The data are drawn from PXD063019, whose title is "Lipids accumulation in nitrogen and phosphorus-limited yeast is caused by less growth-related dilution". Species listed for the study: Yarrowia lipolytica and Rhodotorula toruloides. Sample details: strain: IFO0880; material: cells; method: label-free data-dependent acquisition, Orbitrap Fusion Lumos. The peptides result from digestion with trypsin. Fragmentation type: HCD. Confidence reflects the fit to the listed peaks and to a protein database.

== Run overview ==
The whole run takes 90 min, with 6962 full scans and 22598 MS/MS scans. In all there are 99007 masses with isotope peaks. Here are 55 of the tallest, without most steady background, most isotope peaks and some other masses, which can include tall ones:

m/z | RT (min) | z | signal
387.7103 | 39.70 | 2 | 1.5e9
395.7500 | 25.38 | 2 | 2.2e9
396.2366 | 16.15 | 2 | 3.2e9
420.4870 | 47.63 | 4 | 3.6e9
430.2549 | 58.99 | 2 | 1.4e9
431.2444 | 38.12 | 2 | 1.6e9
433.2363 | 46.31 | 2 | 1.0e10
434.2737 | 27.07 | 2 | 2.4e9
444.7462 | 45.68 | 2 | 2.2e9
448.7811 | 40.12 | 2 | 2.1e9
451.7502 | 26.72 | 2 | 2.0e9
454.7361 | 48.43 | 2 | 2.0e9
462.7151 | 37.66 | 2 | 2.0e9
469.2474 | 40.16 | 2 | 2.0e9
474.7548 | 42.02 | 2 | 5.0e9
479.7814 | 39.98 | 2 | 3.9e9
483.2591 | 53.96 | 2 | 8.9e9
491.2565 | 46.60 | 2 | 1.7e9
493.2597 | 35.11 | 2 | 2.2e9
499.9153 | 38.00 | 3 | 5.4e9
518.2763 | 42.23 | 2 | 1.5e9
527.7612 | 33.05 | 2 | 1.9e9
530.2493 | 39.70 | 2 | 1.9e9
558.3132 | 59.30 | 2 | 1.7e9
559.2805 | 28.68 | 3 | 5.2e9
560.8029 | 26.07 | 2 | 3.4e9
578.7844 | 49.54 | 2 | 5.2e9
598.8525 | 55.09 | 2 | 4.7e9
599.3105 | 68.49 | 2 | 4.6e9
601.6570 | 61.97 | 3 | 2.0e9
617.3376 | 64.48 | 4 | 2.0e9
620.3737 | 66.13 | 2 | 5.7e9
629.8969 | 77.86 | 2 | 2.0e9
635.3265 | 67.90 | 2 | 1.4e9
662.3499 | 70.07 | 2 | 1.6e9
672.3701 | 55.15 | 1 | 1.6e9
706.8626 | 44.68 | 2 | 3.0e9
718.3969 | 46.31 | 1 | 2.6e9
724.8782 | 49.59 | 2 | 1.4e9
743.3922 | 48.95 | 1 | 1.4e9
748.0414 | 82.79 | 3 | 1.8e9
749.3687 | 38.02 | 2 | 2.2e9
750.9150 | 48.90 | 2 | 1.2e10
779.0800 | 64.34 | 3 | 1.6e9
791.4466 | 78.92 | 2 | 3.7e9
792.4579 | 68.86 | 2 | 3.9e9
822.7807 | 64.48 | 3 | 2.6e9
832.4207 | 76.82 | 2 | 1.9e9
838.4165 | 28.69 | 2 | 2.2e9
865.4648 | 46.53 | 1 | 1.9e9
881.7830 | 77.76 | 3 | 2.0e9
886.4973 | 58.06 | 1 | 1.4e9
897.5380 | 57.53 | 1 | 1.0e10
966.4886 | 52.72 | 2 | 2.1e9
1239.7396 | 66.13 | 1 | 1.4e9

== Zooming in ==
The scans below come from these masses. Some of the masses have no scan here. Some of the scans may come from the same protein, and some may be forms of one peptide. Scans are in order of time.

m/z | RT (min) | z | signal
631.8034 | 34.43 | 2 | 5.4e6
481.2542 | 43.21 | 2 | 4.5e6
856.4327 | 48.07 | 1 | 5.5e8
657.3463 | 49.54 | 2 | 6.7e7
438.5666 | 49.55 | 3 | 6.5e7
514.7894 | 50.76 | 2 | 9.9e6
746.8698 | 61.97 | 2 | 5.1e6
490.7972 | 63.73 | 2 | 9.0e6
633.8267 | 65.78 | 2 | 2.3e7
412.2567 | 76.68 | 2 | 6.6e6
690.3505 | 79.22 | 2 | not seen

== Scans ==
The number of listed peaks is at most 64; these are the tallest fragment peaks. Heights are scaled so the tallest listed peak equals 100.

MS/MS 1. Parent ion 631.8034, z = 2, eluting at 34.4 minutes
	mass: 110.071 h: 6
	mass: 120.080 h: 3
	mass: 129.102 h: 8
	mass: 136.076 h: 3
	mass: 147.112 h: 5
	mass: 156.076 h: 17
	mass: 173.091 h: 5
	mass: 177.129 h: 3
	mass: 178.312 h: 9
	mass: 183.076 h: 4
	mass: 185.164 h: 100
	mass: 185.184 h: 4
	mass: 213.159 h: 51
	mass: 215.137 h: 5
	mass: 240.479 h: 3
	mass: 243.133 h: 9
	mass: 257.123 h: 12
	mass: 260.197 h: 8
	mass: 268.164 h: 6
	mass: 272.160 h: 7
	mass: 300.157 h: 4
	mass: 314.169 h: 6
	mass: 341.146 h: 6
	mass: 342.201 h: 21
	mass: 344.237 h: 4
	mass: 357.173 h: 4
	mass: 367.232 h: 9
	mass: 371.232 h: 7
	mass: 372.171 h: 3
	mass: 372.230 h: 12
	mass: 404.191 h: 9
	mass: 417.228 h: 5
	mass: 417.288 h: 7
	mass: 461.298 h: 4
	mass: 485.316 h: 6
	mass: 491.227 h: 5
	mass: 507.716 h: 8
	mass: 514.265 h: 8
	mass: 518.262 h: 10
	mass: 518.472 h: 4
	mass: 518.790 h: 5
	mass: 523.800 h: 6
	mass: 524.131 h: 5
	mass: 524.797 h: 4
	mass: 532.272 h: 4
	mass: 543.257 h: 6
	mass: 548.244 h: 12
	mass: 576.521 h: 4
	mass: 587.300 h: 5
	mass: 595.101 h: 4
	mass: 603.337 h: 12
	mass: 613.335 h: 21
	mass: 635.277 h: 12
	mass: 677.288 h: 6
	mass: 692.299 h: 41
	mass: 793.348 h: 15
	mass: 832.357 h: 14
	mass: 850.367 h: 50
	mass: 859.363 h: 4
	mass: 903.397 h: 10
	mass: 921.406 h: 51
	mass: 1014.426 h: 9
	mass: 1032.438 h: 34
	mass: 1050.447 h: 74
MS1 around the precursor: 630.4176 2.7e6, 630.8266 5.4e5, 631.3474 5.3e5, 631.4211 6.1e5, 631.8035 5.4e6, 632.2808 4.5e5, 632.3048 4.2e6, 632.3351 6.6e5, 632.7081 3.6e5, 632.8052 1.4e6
Call: VIEAGTGSGSFTH (confident, 99%)
Source protein: tRNA (adenine(58)-N(1))-methyltransferase catalytic subunit TRM61 (FGENESH: predicted gene_15.177, A0A0K3CRD0)
Annotation: 156.076 is y1, 257.123 is y2, 404.191 is y3, 491.227 is y4, 548.244 is y5, 635.277 is y6, 692.299 is y7, 793.348 is y8, 850.367 is y9, 921.406 is y10, 1050.447 is y11, 213.159 is b2, 342.201 is b3, 832.357 is y9-H2O, 903.397 is y10-H2O, 1032.438 is y11-H2O, 185.164 is a2, 215.137 is internal IE-CO, 243.133 is internal IE, 314.169 is internal IEA, 110.071 is imm H, 120.080 is imm F

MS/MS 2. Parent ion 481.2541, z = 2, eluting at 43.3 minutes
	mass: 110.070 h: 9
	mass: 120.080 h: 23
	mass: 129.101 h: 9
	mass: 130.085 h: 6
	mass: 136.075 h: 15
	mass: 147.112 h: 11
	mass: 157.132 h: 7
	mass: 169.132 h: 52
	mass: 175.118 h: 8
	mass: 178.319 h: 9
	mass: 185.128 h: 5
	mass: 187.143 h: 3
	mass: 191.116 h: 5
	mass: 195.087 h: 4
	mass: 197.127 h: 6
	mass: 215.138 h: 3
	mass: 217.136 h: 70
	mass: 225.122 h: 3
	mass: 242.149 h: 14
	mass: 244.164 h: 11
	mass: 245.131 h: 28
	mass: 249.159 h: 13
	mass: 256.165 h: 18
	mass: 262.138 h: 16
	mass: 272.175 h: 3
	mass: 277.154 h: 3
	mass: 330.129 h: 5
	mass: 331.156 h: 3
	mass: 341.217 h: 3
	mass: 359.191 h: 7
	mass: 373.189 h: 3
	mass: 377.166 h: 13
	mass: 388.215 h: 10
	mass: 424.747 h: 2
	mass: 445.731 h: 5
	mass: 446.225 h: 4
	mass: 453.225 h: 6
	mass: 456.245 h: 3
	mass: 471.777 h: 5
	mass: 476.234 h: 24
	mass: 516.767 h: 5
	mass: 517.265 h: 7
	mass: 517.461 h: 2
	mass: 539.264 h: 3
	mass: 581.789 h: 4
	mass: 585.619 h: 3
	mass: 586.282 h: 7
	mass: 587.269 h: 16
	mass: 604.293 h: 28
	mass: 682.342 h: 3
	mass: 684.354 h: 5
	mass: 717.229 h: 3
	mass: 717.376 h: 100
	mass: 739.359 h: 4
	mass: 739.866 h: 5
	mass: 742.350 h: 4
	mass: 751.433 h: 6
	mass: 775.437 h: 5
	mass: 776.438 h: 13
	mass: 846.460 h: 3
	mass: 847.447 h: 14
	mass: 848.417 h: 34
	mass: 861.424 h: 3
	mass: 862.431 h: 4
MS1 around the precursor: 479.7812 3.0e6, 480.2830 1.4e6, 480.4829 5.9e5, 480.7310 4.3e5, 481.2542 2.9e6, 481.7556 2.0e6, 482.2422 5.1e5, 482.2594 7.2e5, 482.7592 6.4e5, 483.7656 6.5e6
Call: LMIQVDDK (confident, 99%)
Source protein: Iron-sulfur cluster assembly protein (FGENESH: predicted gene_12.195, A0A0K3CKI2)
Annotation: 147.112 is y1, 262.138 is y2, 377.166 is y3, 476.234 is y4, 604.293 is y5, 717.376 is y6, 359.191 is y6++, 848.417 is y7, 245.131 is b2, 129.101 is y1-H2O, 130.085 is y1-NH3, 586.282 is y5-H2O, 587.269 is y5-NH3, 217.136 is a2, 242.149 is internal IQ, 330.129 is internal VDD, 341.217 is internal IQV, 373.189 is internal MIQ, 456.245 is internal IQVD

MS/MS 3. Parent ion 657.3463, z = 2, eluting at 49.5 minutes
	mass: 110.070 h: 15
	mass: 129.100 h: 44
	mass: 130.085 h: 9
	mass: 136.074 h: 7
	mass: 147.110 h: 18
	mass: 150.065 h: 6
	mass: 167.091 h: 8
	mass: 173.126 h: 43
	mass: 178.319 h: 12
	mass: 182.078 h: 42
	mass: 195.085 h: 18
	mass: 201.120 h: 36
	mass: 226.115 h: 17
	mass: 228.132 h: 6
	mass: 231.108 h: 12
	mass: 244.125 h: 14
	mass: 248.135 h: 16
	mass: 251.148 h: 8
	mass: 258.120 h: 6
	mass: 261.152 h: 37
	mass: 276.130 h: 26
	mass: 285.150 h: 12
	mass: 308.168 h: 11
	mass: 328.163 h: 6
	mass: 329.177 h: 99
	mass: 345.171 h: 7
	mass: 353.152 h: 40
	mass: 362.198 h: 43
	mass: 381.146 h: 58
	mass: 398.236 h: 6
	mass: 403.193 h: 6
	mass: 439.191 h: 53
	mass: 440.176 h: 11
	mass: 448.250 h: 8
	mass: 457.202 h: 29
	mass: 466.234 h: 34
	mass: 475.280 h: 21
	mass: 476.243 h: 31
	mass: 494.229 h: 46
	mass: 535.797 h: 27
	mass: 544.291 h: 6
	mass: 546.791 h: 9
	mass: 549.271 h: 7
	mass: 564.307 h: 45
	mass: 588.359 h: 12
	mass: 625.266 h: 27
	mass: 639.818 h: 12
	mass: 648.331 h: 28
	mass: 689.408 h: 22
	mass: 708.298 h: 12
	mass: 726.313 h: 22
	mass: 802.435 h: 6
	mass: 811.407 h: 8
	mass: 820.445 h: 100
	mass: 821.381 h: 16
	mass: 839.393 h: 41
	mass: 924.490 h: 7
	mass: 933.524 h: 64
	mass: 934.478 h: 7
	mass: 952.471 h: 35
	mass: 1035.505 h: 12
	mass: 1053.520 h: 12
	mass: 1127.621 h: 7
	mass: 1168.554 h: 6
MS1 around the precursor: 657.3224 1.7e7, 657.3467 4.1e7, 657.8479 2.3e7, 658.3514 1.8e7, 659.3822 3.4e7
Call: GEGHIMTLLTNK (confident, 99%)
Source protein: GroES (Chaperonin 10)-like protein (AAT19DRAFT_12433, A0A2T0AG97)
Annotation: 147.110 is y1, 261.152 is y2, 362.198 is y3, 475.280 is y4, 588.359 is y5, 689.408 is y6, 820.445 is y7, 933.524 is y8, 535.797 is y9++, 564.307 is y10++, 381.146 is b4, 494.229 is b5, 625.266 is b6, 726.313 is b7, 839.393 is b8, 952.471 is b9, 1053.520 is b10, 129.100 is y1-H2O, 130.085 is y1-NH3, 244.125 is y2-NH3, 345.171 is y3-NH3, 802.435 is y7-H2O, 708.298 is b7-H2O, 821.381 is b8-H2O, 1035.505 is b10-H2O, 353.152 is a4, 466.234 is a5, 924.490 is a9, 648.331 is precursor-H2O++, 167.091 is internal GH-CO, 195.085 is internal GH, 251.148 is internal HI, 308.168 is internal GHI, 329.177 is internal LTN, 110.070 is imm H

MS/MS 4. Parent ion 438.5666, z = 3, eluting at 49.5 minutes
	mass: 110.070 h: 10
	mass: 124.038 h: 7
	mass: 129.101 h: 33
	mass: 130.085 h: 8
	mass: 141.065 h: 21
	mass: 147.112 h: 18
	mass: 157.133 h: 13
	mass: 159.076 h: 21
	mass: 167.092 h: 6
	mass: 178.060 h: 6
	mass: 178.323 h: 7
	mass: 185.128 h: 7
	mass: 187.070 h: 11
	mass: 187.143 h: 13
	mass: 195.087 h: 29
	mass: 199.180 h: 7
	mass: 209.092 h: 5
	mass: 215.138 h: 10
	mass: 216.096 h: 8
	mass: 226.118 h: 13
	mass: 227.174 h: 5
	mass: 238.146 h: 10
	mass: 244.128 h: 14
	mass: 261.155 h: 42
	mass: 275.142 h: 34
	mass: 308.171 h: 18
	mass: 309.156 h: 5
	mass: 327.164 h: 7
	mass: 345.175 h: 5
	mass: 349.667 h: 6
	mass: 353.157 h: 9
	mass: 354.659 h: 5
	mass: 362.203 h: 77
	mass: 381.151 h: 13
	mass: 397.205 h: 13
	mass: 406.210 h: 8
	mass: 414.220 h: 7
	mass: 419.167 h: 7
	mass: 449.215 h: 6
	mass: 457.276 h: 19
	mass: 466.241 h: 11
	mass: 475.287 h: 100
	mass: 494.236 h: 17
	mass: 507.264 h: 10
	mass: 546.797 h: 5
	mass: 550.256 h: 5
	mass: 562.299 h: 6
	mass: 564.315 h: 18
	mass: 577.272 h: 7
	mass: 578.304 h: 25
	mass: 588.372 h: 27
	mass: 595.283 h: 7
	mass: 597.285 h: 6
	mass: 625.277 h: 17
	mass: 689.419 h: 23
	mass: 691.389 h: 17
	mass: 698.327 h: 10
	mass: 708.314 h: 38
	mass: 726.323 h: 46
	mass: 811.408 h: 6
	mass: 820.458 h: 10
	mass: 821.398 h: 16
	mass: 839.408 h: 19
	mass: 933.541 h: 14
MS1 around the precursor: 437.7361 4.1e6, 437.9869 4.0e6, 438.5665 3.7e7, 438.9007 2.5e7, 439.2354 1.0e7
The same neutral mass as scan 3, at another charge and at about the same time. Recurring here: scan 3's y2, y3, y4, y5, y6, y7, y8 and y10++.
Call: GEGHIMTLLTNK (confident, 99%)
Source protein: GroES (Chaperonin 10)-like protein (AAT19DRAFT_12433, A0A2T0AG97)
Annotation: 147.112 is y1, 261.155 is y2, 362.203 is y3, 475.287 is y4, 238.146 is y4++, 588.372 is y5, 689.419 is y6, 820.458 is y7, 933.541 is y8, 564.315 is y10++, 187.070 is b2, 381.151 is b4, 494.236 is b5, 625.277 is b6, 726.323 is b7, 839.408 is b8, 129.101 is y1-H2O, 130.085 is y1-NH3, 244.128 is y2-NH3, 345.175 is y3-NH3, 457.276 is y4-H2O, 708.314 is b7-H2O, 354.659 is b7-H2O++, 821.398 is b8-H2O, 159.076 is a2, 216.096 is a3, 353.157 is a4, 466.241 is a5, 597.285 is a6, 698.327 is a7, 811.408 is a8, 167.092 is internal GH-CO, 187.143 is internal TL-CO, 195.087 is internal GH, 199.180 is internal LL-CO, 215.138 is internal TL, 227.174 is internal LL, 308.171 is internal GHI, 110.070 is imm H

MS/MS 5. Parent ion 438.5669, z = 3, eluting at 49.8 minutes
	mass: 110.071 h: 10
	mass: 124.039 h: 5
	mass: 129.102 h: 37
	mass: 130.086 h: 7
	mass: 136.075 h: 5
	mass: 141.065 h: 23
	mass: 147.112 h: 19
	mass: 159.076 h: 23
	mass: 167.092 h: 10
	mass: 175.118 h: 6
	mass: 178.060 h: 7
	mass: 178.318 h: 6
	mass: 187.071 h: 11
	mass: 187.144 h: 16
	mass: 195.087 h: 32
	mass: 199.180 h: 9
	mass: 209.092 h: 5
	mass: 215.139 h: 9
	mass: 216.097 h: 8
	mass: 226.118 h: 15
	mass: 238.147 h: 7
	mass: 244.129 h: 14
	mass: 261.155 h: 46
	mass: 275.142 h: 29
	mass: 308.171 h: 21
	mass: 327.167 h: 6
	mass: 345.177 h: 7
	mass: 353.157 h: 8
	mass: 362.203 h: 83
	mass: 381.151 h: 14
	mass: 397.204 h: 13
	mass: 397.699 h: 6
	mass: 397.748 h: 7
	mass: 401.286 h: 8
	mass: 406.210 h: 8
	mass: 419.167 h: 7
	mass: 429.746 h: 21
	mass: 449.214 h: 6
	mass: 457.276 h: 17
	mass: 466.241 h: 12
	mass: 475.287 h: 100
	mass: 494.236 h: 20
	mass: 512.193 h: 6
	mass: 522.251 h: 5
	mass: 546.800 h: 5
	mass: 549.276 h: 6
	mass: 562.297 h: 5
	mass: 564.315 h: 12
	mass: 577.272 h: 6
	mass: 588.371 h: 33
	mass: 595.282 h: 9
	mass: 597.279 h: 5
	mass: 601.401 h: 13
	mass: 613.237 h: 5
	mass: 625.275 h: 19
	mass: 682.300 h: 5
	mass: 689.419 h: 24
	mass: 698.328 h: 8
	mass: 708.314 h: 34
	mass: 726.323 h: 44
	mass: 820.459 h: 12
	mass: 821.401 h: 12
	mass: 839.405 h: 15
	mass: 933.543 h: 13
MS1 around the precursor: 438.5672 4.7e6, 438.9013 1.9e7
The same neutral mass as scan 3, in a different charge state and at about the same time. Recurring here: scan 3's y2, y3, y4, y5, y6, y7, y8 and y10++.
Call: GEGHIMTLLTNK (confident, 99%)
Source protein: GroES (Chaperonin 10)-like protein (AAT19DRAFT_12433, A0A2T0AG97)
Annotation: 147.112 is y1, 261.155 is y2, 362.203 is y3, 475.287 is y4, 238.147 is y4++, 588.371 is y5, 689.419 is y6, 820.459 is y7, 933.543 is y8, 564.315 is y10++, 187.071 is b2, 381.151 is b4, 494.236 is b5, 625.275 is b6, 726.323 is b7, 839.405 is b8, 129.102 is y1-H2O, 130.086 is y1-NH3, 244.129 is y2-NH3, 345.177 is y3-NH3, 457.276 is y4-H2O, 708.314 is b7-H2O, 821.401 is b8-H2O, 159.076 is a2, 216.097 is a3, 353.157 is a4, 466.241 is a5, 597.279 is a6, 698.328 is a7, 167.092 is internal GH-CO, 187.144 is internal TL-CO, 195.087 is internal GH, 215.139 is internal TL, 308.171 is internal GHI, 110.071 is imm H

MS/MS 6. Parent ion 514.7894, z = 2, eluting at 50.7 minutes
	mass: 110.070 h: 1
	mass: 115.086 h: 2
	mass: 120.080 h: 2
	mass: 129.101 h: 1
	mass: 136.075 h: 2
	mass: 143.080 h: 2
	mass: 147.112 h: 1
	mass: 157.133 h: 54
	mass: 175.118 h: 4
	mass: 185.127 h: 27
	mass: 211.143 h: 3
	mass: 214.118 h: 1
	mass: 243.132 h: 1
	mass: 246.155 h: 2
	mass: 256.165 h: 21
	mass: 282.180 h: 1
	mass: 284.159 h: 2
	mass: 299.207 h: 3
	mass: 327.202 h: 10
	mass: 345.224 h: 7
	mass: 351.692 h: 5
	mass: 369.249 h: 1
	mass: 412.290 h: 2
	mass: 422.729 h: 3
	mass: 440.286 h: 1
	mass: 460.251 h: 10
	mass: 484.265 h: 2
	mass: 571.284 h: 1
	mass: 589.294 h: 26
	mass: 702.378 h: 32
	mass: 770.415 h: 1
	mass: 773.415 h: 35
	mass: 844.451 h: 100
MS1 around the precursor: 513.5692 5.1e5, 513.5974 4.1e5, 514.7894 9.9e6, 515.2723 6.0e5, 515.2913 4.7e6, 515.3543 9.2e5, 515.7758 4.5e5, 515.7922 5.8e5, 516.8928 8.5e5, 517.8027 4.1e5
Call: AIAALEDVAR (confident, 99%)
Source protein: Ribonucleoside-diphosphate reductase (Rt10032_c14g5229, A0A511KLG3)
Annotation: 175.118 is y1, 246.155 is y2, 345.224 is y3, 460.251 is y4, 589.294 is y5, 702.378 is y6, 351.692 is y6++, 773.415 is y7, 844.451 is y8, 422.729 is y8++, 185.127 is b2, 256.165 is b3, 327.202 is b4, 440.286 is b5, 571.284 is y5-H2O, 157.133 is a2, 299.207 is a4, 412.290 is a5, 115.086 is internal AA-CO, 143.080 is internal AA, 243.132 is internal LE, 369.249 is internal IAAL

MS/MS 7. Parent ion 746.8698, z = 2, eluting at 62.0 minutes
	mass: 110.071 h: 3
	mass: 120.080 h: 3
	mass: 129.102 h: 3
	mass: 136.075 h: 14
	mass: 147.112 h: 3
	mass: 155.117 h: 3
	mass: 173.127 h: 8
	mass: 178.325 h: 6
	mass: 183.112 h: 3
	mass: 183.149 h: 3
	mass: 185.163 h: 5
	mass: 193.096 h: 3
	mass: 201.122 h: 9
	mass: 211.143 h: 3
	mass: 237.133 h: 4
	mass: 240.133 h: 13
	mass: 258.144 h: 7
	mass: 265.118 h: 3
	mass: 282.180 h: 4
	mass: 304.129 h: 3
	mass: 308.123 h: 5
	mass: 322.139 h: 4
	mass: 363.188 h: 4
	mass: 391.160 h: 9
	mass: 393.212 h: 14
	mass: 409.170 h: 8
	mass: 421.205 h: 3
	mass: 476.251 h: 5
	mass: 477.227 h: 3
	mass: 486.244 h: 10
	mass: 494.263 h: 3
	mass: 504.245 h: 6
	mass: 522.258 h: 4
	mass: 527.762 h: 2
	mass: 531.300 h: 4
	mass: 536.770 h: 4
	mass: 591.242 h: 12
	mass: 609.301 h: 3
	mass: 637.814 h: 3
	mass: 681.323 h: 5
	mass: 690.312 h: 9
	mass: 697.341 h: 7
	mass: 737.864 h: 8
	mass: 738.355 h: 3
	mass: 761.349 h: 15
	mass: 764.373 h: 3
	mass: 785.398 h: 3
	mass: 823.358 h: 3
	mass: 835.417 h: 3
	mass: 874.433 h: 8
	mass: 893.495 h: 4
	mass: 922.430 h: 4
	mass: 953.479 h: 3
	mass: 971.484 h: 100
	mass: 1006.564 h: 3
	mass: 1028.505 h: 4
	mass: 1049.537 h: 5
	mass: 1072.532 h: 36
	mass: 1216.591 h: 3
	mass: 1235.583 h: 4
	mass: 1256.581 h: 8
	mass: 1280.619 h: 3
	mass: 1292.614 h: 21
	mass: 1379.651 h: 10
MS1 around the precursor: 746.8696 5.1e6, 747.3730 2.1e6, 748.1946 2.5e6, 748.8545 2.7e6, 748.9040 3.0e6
Call: LSGYTPIAVC[+125.0477]SEK (confident, 99%)
Source protein: GroES (Chaperonin 10)-like protein (AAT19DRAFT_12433, A0A2T0AG97)
Annotation: 147.112 is y1, 363.188 is y3, 591.242 is y4, 690.312 is y5, 761.349 is y6, 874.433 is y7, 971.484 is y8, 486.244 is y8++, 1072.532 is y9, 536.770 is y9++, 1235.583 is y10, 1292.614 is y11, 1379.651 is y12, 201.122 is b2, 258.144 is b3, 421.205 is b4, 522.258 is b5, 129.102 is y1-H2O, 953.479 is y8-H2O, 527.762 is y9-H2O++, 609.301 is y10-H2O++, 681.323 is y12-H2O++, 183.112 is b2-H2O, 240.133 is b3-H2O, 504.245 is b5-H2O, 173.127 is a2, 393.212 is a4, 494.263 is a5, 737.864 is precursor-H2O++, 738.355 is precursor-NH3++, 183.149 is internal PI-CO, 211.143 is internal PI, 265.118 is internal YT, 282.180 is internal PIA, 304.129 is internal GYT-H2O, 308.123 is internal SGY, 322.139 is internal GYT, 409.170 is internal SGYT, 136.075 is imm Y

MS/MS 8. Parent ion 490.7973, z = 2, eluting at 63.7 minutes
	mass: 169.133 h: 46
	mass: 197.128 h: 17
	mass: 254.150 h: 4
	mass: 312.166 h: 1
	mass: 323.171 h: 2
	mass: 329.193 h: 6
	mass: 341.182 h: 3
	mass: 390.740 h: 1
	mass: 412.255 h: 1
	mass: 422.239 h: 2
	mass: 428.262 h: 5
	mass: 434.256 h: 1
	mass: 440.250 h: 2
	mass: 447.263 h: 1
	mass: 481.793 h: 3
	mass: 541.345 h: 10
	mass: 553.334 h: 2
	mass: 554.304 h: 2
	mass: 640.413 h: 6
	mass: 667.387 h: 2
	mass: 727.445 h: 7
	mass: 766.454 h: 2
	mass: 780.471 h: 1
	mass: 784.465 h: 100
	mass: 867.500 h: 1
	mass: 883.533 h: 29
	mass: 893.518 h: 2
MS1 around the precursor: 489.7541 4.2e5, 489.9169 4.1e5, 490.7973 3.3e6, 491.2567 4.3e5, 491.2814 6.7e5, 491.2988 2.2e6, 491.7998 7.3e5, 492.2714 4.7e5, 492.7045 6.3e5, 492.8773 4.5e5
Call: TPLQVPGLR (possible, 60%); another sequence or form (possible, 40%)
Source protein: Mediator of RNA polymerase II transcription subunit 17 (FGENESH: predicted gene_8.276, A0A0K3CJ87), if the peptide is right
Annotation: 541.345 is y5, 440.250 is b4, 422.239 is b4-H2O, 412.255 is a4, 481.793 is precursor-H2O++

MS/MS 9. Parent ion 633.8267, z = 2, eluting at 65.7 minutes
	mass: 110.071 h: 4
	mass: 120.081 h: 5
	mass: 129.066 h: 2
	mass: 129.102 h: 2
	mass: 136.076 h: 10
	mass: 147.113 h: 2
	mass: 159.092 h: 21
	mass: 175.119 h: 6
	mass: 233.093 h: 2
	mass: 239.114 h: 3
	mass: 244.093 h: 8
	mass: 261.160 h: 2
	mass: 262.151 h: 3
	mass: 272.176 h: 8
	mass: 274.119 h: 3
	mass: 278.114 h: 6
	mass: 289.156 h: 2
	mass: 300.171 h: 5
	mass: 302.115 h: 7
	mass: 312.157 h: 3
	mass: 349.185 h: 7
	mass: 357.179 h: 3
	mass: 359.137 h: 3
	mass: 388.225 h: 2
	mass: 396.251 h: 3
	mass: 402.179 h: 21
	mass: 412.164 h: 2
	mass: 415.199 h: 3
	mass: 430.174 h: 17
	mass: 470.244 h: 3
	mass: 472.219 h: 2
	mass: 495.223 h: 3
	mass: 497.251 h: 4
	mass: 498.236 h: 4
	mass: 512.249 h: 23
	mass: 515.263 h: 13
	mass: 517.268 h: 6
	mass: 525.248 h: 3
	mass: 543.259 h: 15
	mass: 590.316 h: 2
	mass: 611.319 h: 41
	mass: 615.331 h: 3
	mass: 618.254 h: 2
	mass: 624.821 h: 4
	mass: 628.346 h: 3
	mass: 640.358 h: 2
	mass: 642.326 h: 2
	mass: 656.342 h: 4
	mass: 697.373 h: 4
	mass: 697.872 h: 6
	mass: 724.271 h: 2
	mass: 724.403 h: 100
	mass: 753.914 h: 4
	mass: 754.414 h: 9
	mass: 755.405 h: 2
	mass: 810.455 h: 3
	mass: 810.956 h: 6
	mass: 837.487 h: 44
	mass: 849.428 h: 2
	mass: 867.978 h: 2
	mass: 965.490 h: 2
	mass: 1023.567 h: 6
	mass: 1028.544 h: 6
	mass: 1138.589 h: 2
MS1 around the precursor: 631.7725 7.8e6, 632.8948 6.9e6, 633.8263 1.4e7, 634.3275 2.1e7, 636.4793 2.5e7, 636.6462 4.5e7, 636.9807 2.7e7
Call: AGDWIIVYSSR (confident, 99%)
Source protein: tRNA (adenine(58)-N(1))-methyltransferase catalytic subunit TRM61 (FGENESH: predicted gene_15.177, A0A0K3CRD0)
Annotation: 175.119 is y1, 262.151 is y2, 349.185 is y3, 512.249 is y4, 611.319 is y5, 724.403 is y6, 837.487 is y7, 1023.567 is y8, 1138.589 is y9, 129.066 is b2, 244.093 is b3, 430.174 is b4, 543.259 is b5, 656.342 is b6, 755.405 is b7, 495.223 is y4-NH3, 412.164 is b4-H2O, 525.248 is b5-H2O, 402.179 is a4, 515.263 is a5, 628.346 is a6, 624.821 is precursor-H2O++, 272.176 is internal WI-CO, 274.119 is internal DW-CO, 300.171 is internal WI, 302.115 is internal DW, 359.137 is internal GDW, 415.199 is internal DWI, 472.219 is internal GDWI, 136.076 is imm Y, 159.092 is imm W

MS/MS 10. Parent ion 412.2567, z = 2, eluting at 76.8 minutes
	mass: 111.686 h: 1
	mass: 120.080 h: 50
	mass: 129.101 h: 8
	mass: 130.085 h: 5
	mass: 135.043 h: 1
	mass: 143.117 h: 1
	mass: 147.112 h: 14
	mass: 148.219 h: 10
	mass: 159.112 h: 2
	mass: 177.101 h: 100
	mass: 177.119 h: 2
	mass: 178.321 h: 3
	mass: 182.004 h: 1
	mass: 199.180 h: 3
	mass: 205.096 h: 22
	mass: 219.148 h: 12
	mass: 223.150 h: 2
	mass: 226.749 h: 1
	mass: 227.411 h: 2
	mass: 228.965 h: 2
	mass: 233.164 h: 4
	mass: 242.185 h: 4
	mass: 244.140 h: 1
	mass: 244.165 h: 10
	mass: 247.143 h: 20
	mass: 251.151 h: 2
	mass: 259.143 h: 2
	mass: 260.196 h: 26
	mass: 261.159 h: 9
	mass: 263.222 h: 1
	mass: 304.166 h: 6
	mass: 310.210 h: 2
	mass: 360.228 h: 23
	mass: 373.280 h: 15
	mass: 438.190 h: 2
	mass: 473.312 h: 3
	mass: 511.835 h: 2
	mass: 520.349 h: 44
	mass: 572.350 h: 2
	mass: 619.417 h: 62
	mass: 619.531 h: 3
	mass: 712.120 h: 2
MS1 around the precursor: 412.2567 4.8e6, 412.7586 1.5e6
Call: GFVFLLK (confident, 98%)
Source protein: tRNA (adenine(58)-N(1))-methyltransferase catalytic subunit TRM61 (FGENESH: predicted gene_15.177, A0A0K3CRD0)
Annotation: 147.112 is y1, 260.196 is y2, 373.280 is y3, 520.349 is y4, 619.417 is y5, 310.210 is y5++, 205.096 is b2, 304.166 is b3, 129.101 is y1-H2O, 130.085 is y1-NH3, 242.185 is y2-H2O, 177.101 is a2, 219.148 is internal FV-CO, 233.164 is internal FL-CO, 247.143 is internal FV, 261.159 is internal FL, 360.228 is internal VFL, 473.312 is internal VFLL, 120.080 is imm F

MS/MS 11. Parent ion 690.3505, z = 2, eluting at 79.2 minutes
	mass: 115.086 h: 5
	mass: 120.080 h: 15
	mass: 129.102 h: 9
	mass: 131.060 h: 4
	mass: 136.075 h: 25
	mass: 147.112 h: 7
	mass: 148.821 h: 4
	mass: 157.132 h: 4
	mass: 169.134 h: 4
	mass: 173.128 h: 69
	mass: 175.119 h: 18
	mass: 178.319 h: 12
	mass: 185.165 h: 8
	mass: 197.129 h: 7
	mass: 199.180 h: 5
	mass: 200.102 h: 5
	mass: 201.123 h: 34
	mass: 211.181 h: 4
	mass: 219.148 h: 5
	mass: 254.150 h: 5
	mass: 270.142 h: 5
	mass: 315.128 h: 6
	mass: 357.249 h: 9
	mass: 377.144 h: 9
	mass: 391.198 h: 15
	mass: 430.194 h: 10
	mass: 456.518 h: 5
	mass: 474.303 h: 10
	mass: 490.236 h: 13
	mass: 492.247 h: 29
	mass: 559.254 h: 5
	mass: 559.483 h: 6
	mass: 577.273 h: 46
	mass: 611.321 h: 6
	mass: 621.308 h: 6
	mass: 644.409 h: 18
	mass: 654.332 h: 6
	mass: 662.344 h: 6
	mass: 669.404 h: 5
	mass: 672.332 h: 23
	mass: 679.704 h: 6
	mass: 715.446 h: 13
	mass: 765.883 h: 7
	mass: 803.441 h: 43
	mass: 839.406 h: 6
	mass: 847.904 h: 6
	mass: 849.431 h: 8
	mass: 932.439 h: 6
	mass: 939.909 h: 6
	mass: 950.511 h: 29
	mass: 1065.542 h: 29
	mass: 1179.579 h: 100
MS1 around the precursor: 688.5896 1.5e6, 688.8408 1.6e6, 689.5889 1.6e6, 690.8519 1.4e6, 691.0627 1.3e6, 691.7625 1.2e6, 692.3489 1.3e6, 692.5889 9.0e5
Call: TVNDFLISWER (confident, 99%)
Source protein: BY PROTMAP: gi|472588487|gb|EMS25959.1| F-box domain, cyclin-like domain containing protein [Rhodosporidium toruloides NP11] gi|647396279|emb|CDR38303.1| RHTO0S03e07998g1_1 [Rhodosporidium toruloides] (FGENESH: predicted gene_1.537, A0A0K3CC02)
Annotation: 175.119 is y1, 490.236 is y3, 950.511 is y7, 1065.542 is y8, 1179.579 is y9, 201.123 is b2, 430.194 is b4, 803.441 is b7, 559.254 is b5-H2O, 672.332 is b6-H2O, 173.128 is a2, 377.144 is internal NDF, 120.080 is imm F

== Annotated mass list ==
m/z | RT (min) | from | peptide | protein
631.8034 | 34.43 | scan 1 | VIEAGTGSGSFTH | tRNA (adenine(58)-N(1))-methyltransferase catalytic subunit TRM61 (A0A0K3CRD0)
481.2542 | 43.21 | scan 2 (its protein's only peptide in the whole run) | LMIQVDDK | Iron-sulfur cluster assembly protein (A0A0K3CKI2) (rests on one peptide)
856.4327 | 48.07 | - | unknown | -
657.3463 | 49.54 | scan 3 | GEGHIMTLLTNK | GroES (Chaperonin 10)-like protein (A0A2T0AG97)
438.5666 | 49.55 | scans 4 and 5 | GEGHIMTLLTNK | GroES (Chaperonin 10)-like protein (A0A2T0AG97)
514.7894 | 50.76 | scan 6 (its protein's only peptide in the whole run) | AIAALEDVAR | Ribonucleoside-diphosphate reductase (A0A511KLG3) (rests on one peptide)
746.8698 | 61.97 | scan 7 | LSGYTPIAVC[+125.0477]SEK | GroES (Chaperonin 10)-like protein (A0A2T0AG97)
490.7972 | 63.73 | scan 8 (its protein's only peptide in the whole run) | TPLQVPGLR (uncertain) | Mediator of RNA polymerase II transcription subunit 17 (A0A0K3CJ87), if the peptide is right (rests on one peptide)
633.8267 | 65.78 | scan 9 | AGDWIIVYSSR | tRNA (adenine(58)-N(1))-methyltransferase catalytic subunit TRM61 (A0A0K3CRD0)
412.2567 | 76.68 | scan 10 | GFVFLLK | tRNA (adenine(58)-N(1))-methyltransferase catalytic subunit TRM61 (A0A0K3CRD0)
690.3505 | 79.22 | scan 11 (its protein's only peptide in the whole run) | TVNDFLISWER | BY PROTMAP: gi|472588487|gb|EMS25959.1| F-box domain, cyclin-like domain containing protein [Rhodosporidium toruloides NP11] gi|647396279|emb|CDR38303.1| RHTO0S03e07998g1_1 [Rhodosporidium toruloides] (A0A0K3CC02) (rests on one peptide)

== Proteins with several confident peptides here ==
- Scans 1, 9 and 10: 3 peptides of tRNA (adenine(58)-N(1))-methyltransferase catalytic subunit TRM61 (FGENESH: predicted gene_15.177, A0A0K3CRD0). These scans cover residues 12-22, 64-70 and 107-119 of its 406 residues.
- Scans 3, 4, 5 and 7: 2 peptides of GroES (Chaperonin 10)-like protein (AAT19DRAFT_12433, A0A2T0AG97). These scans cover residues 170-182 and 239-250 of its 346 residues.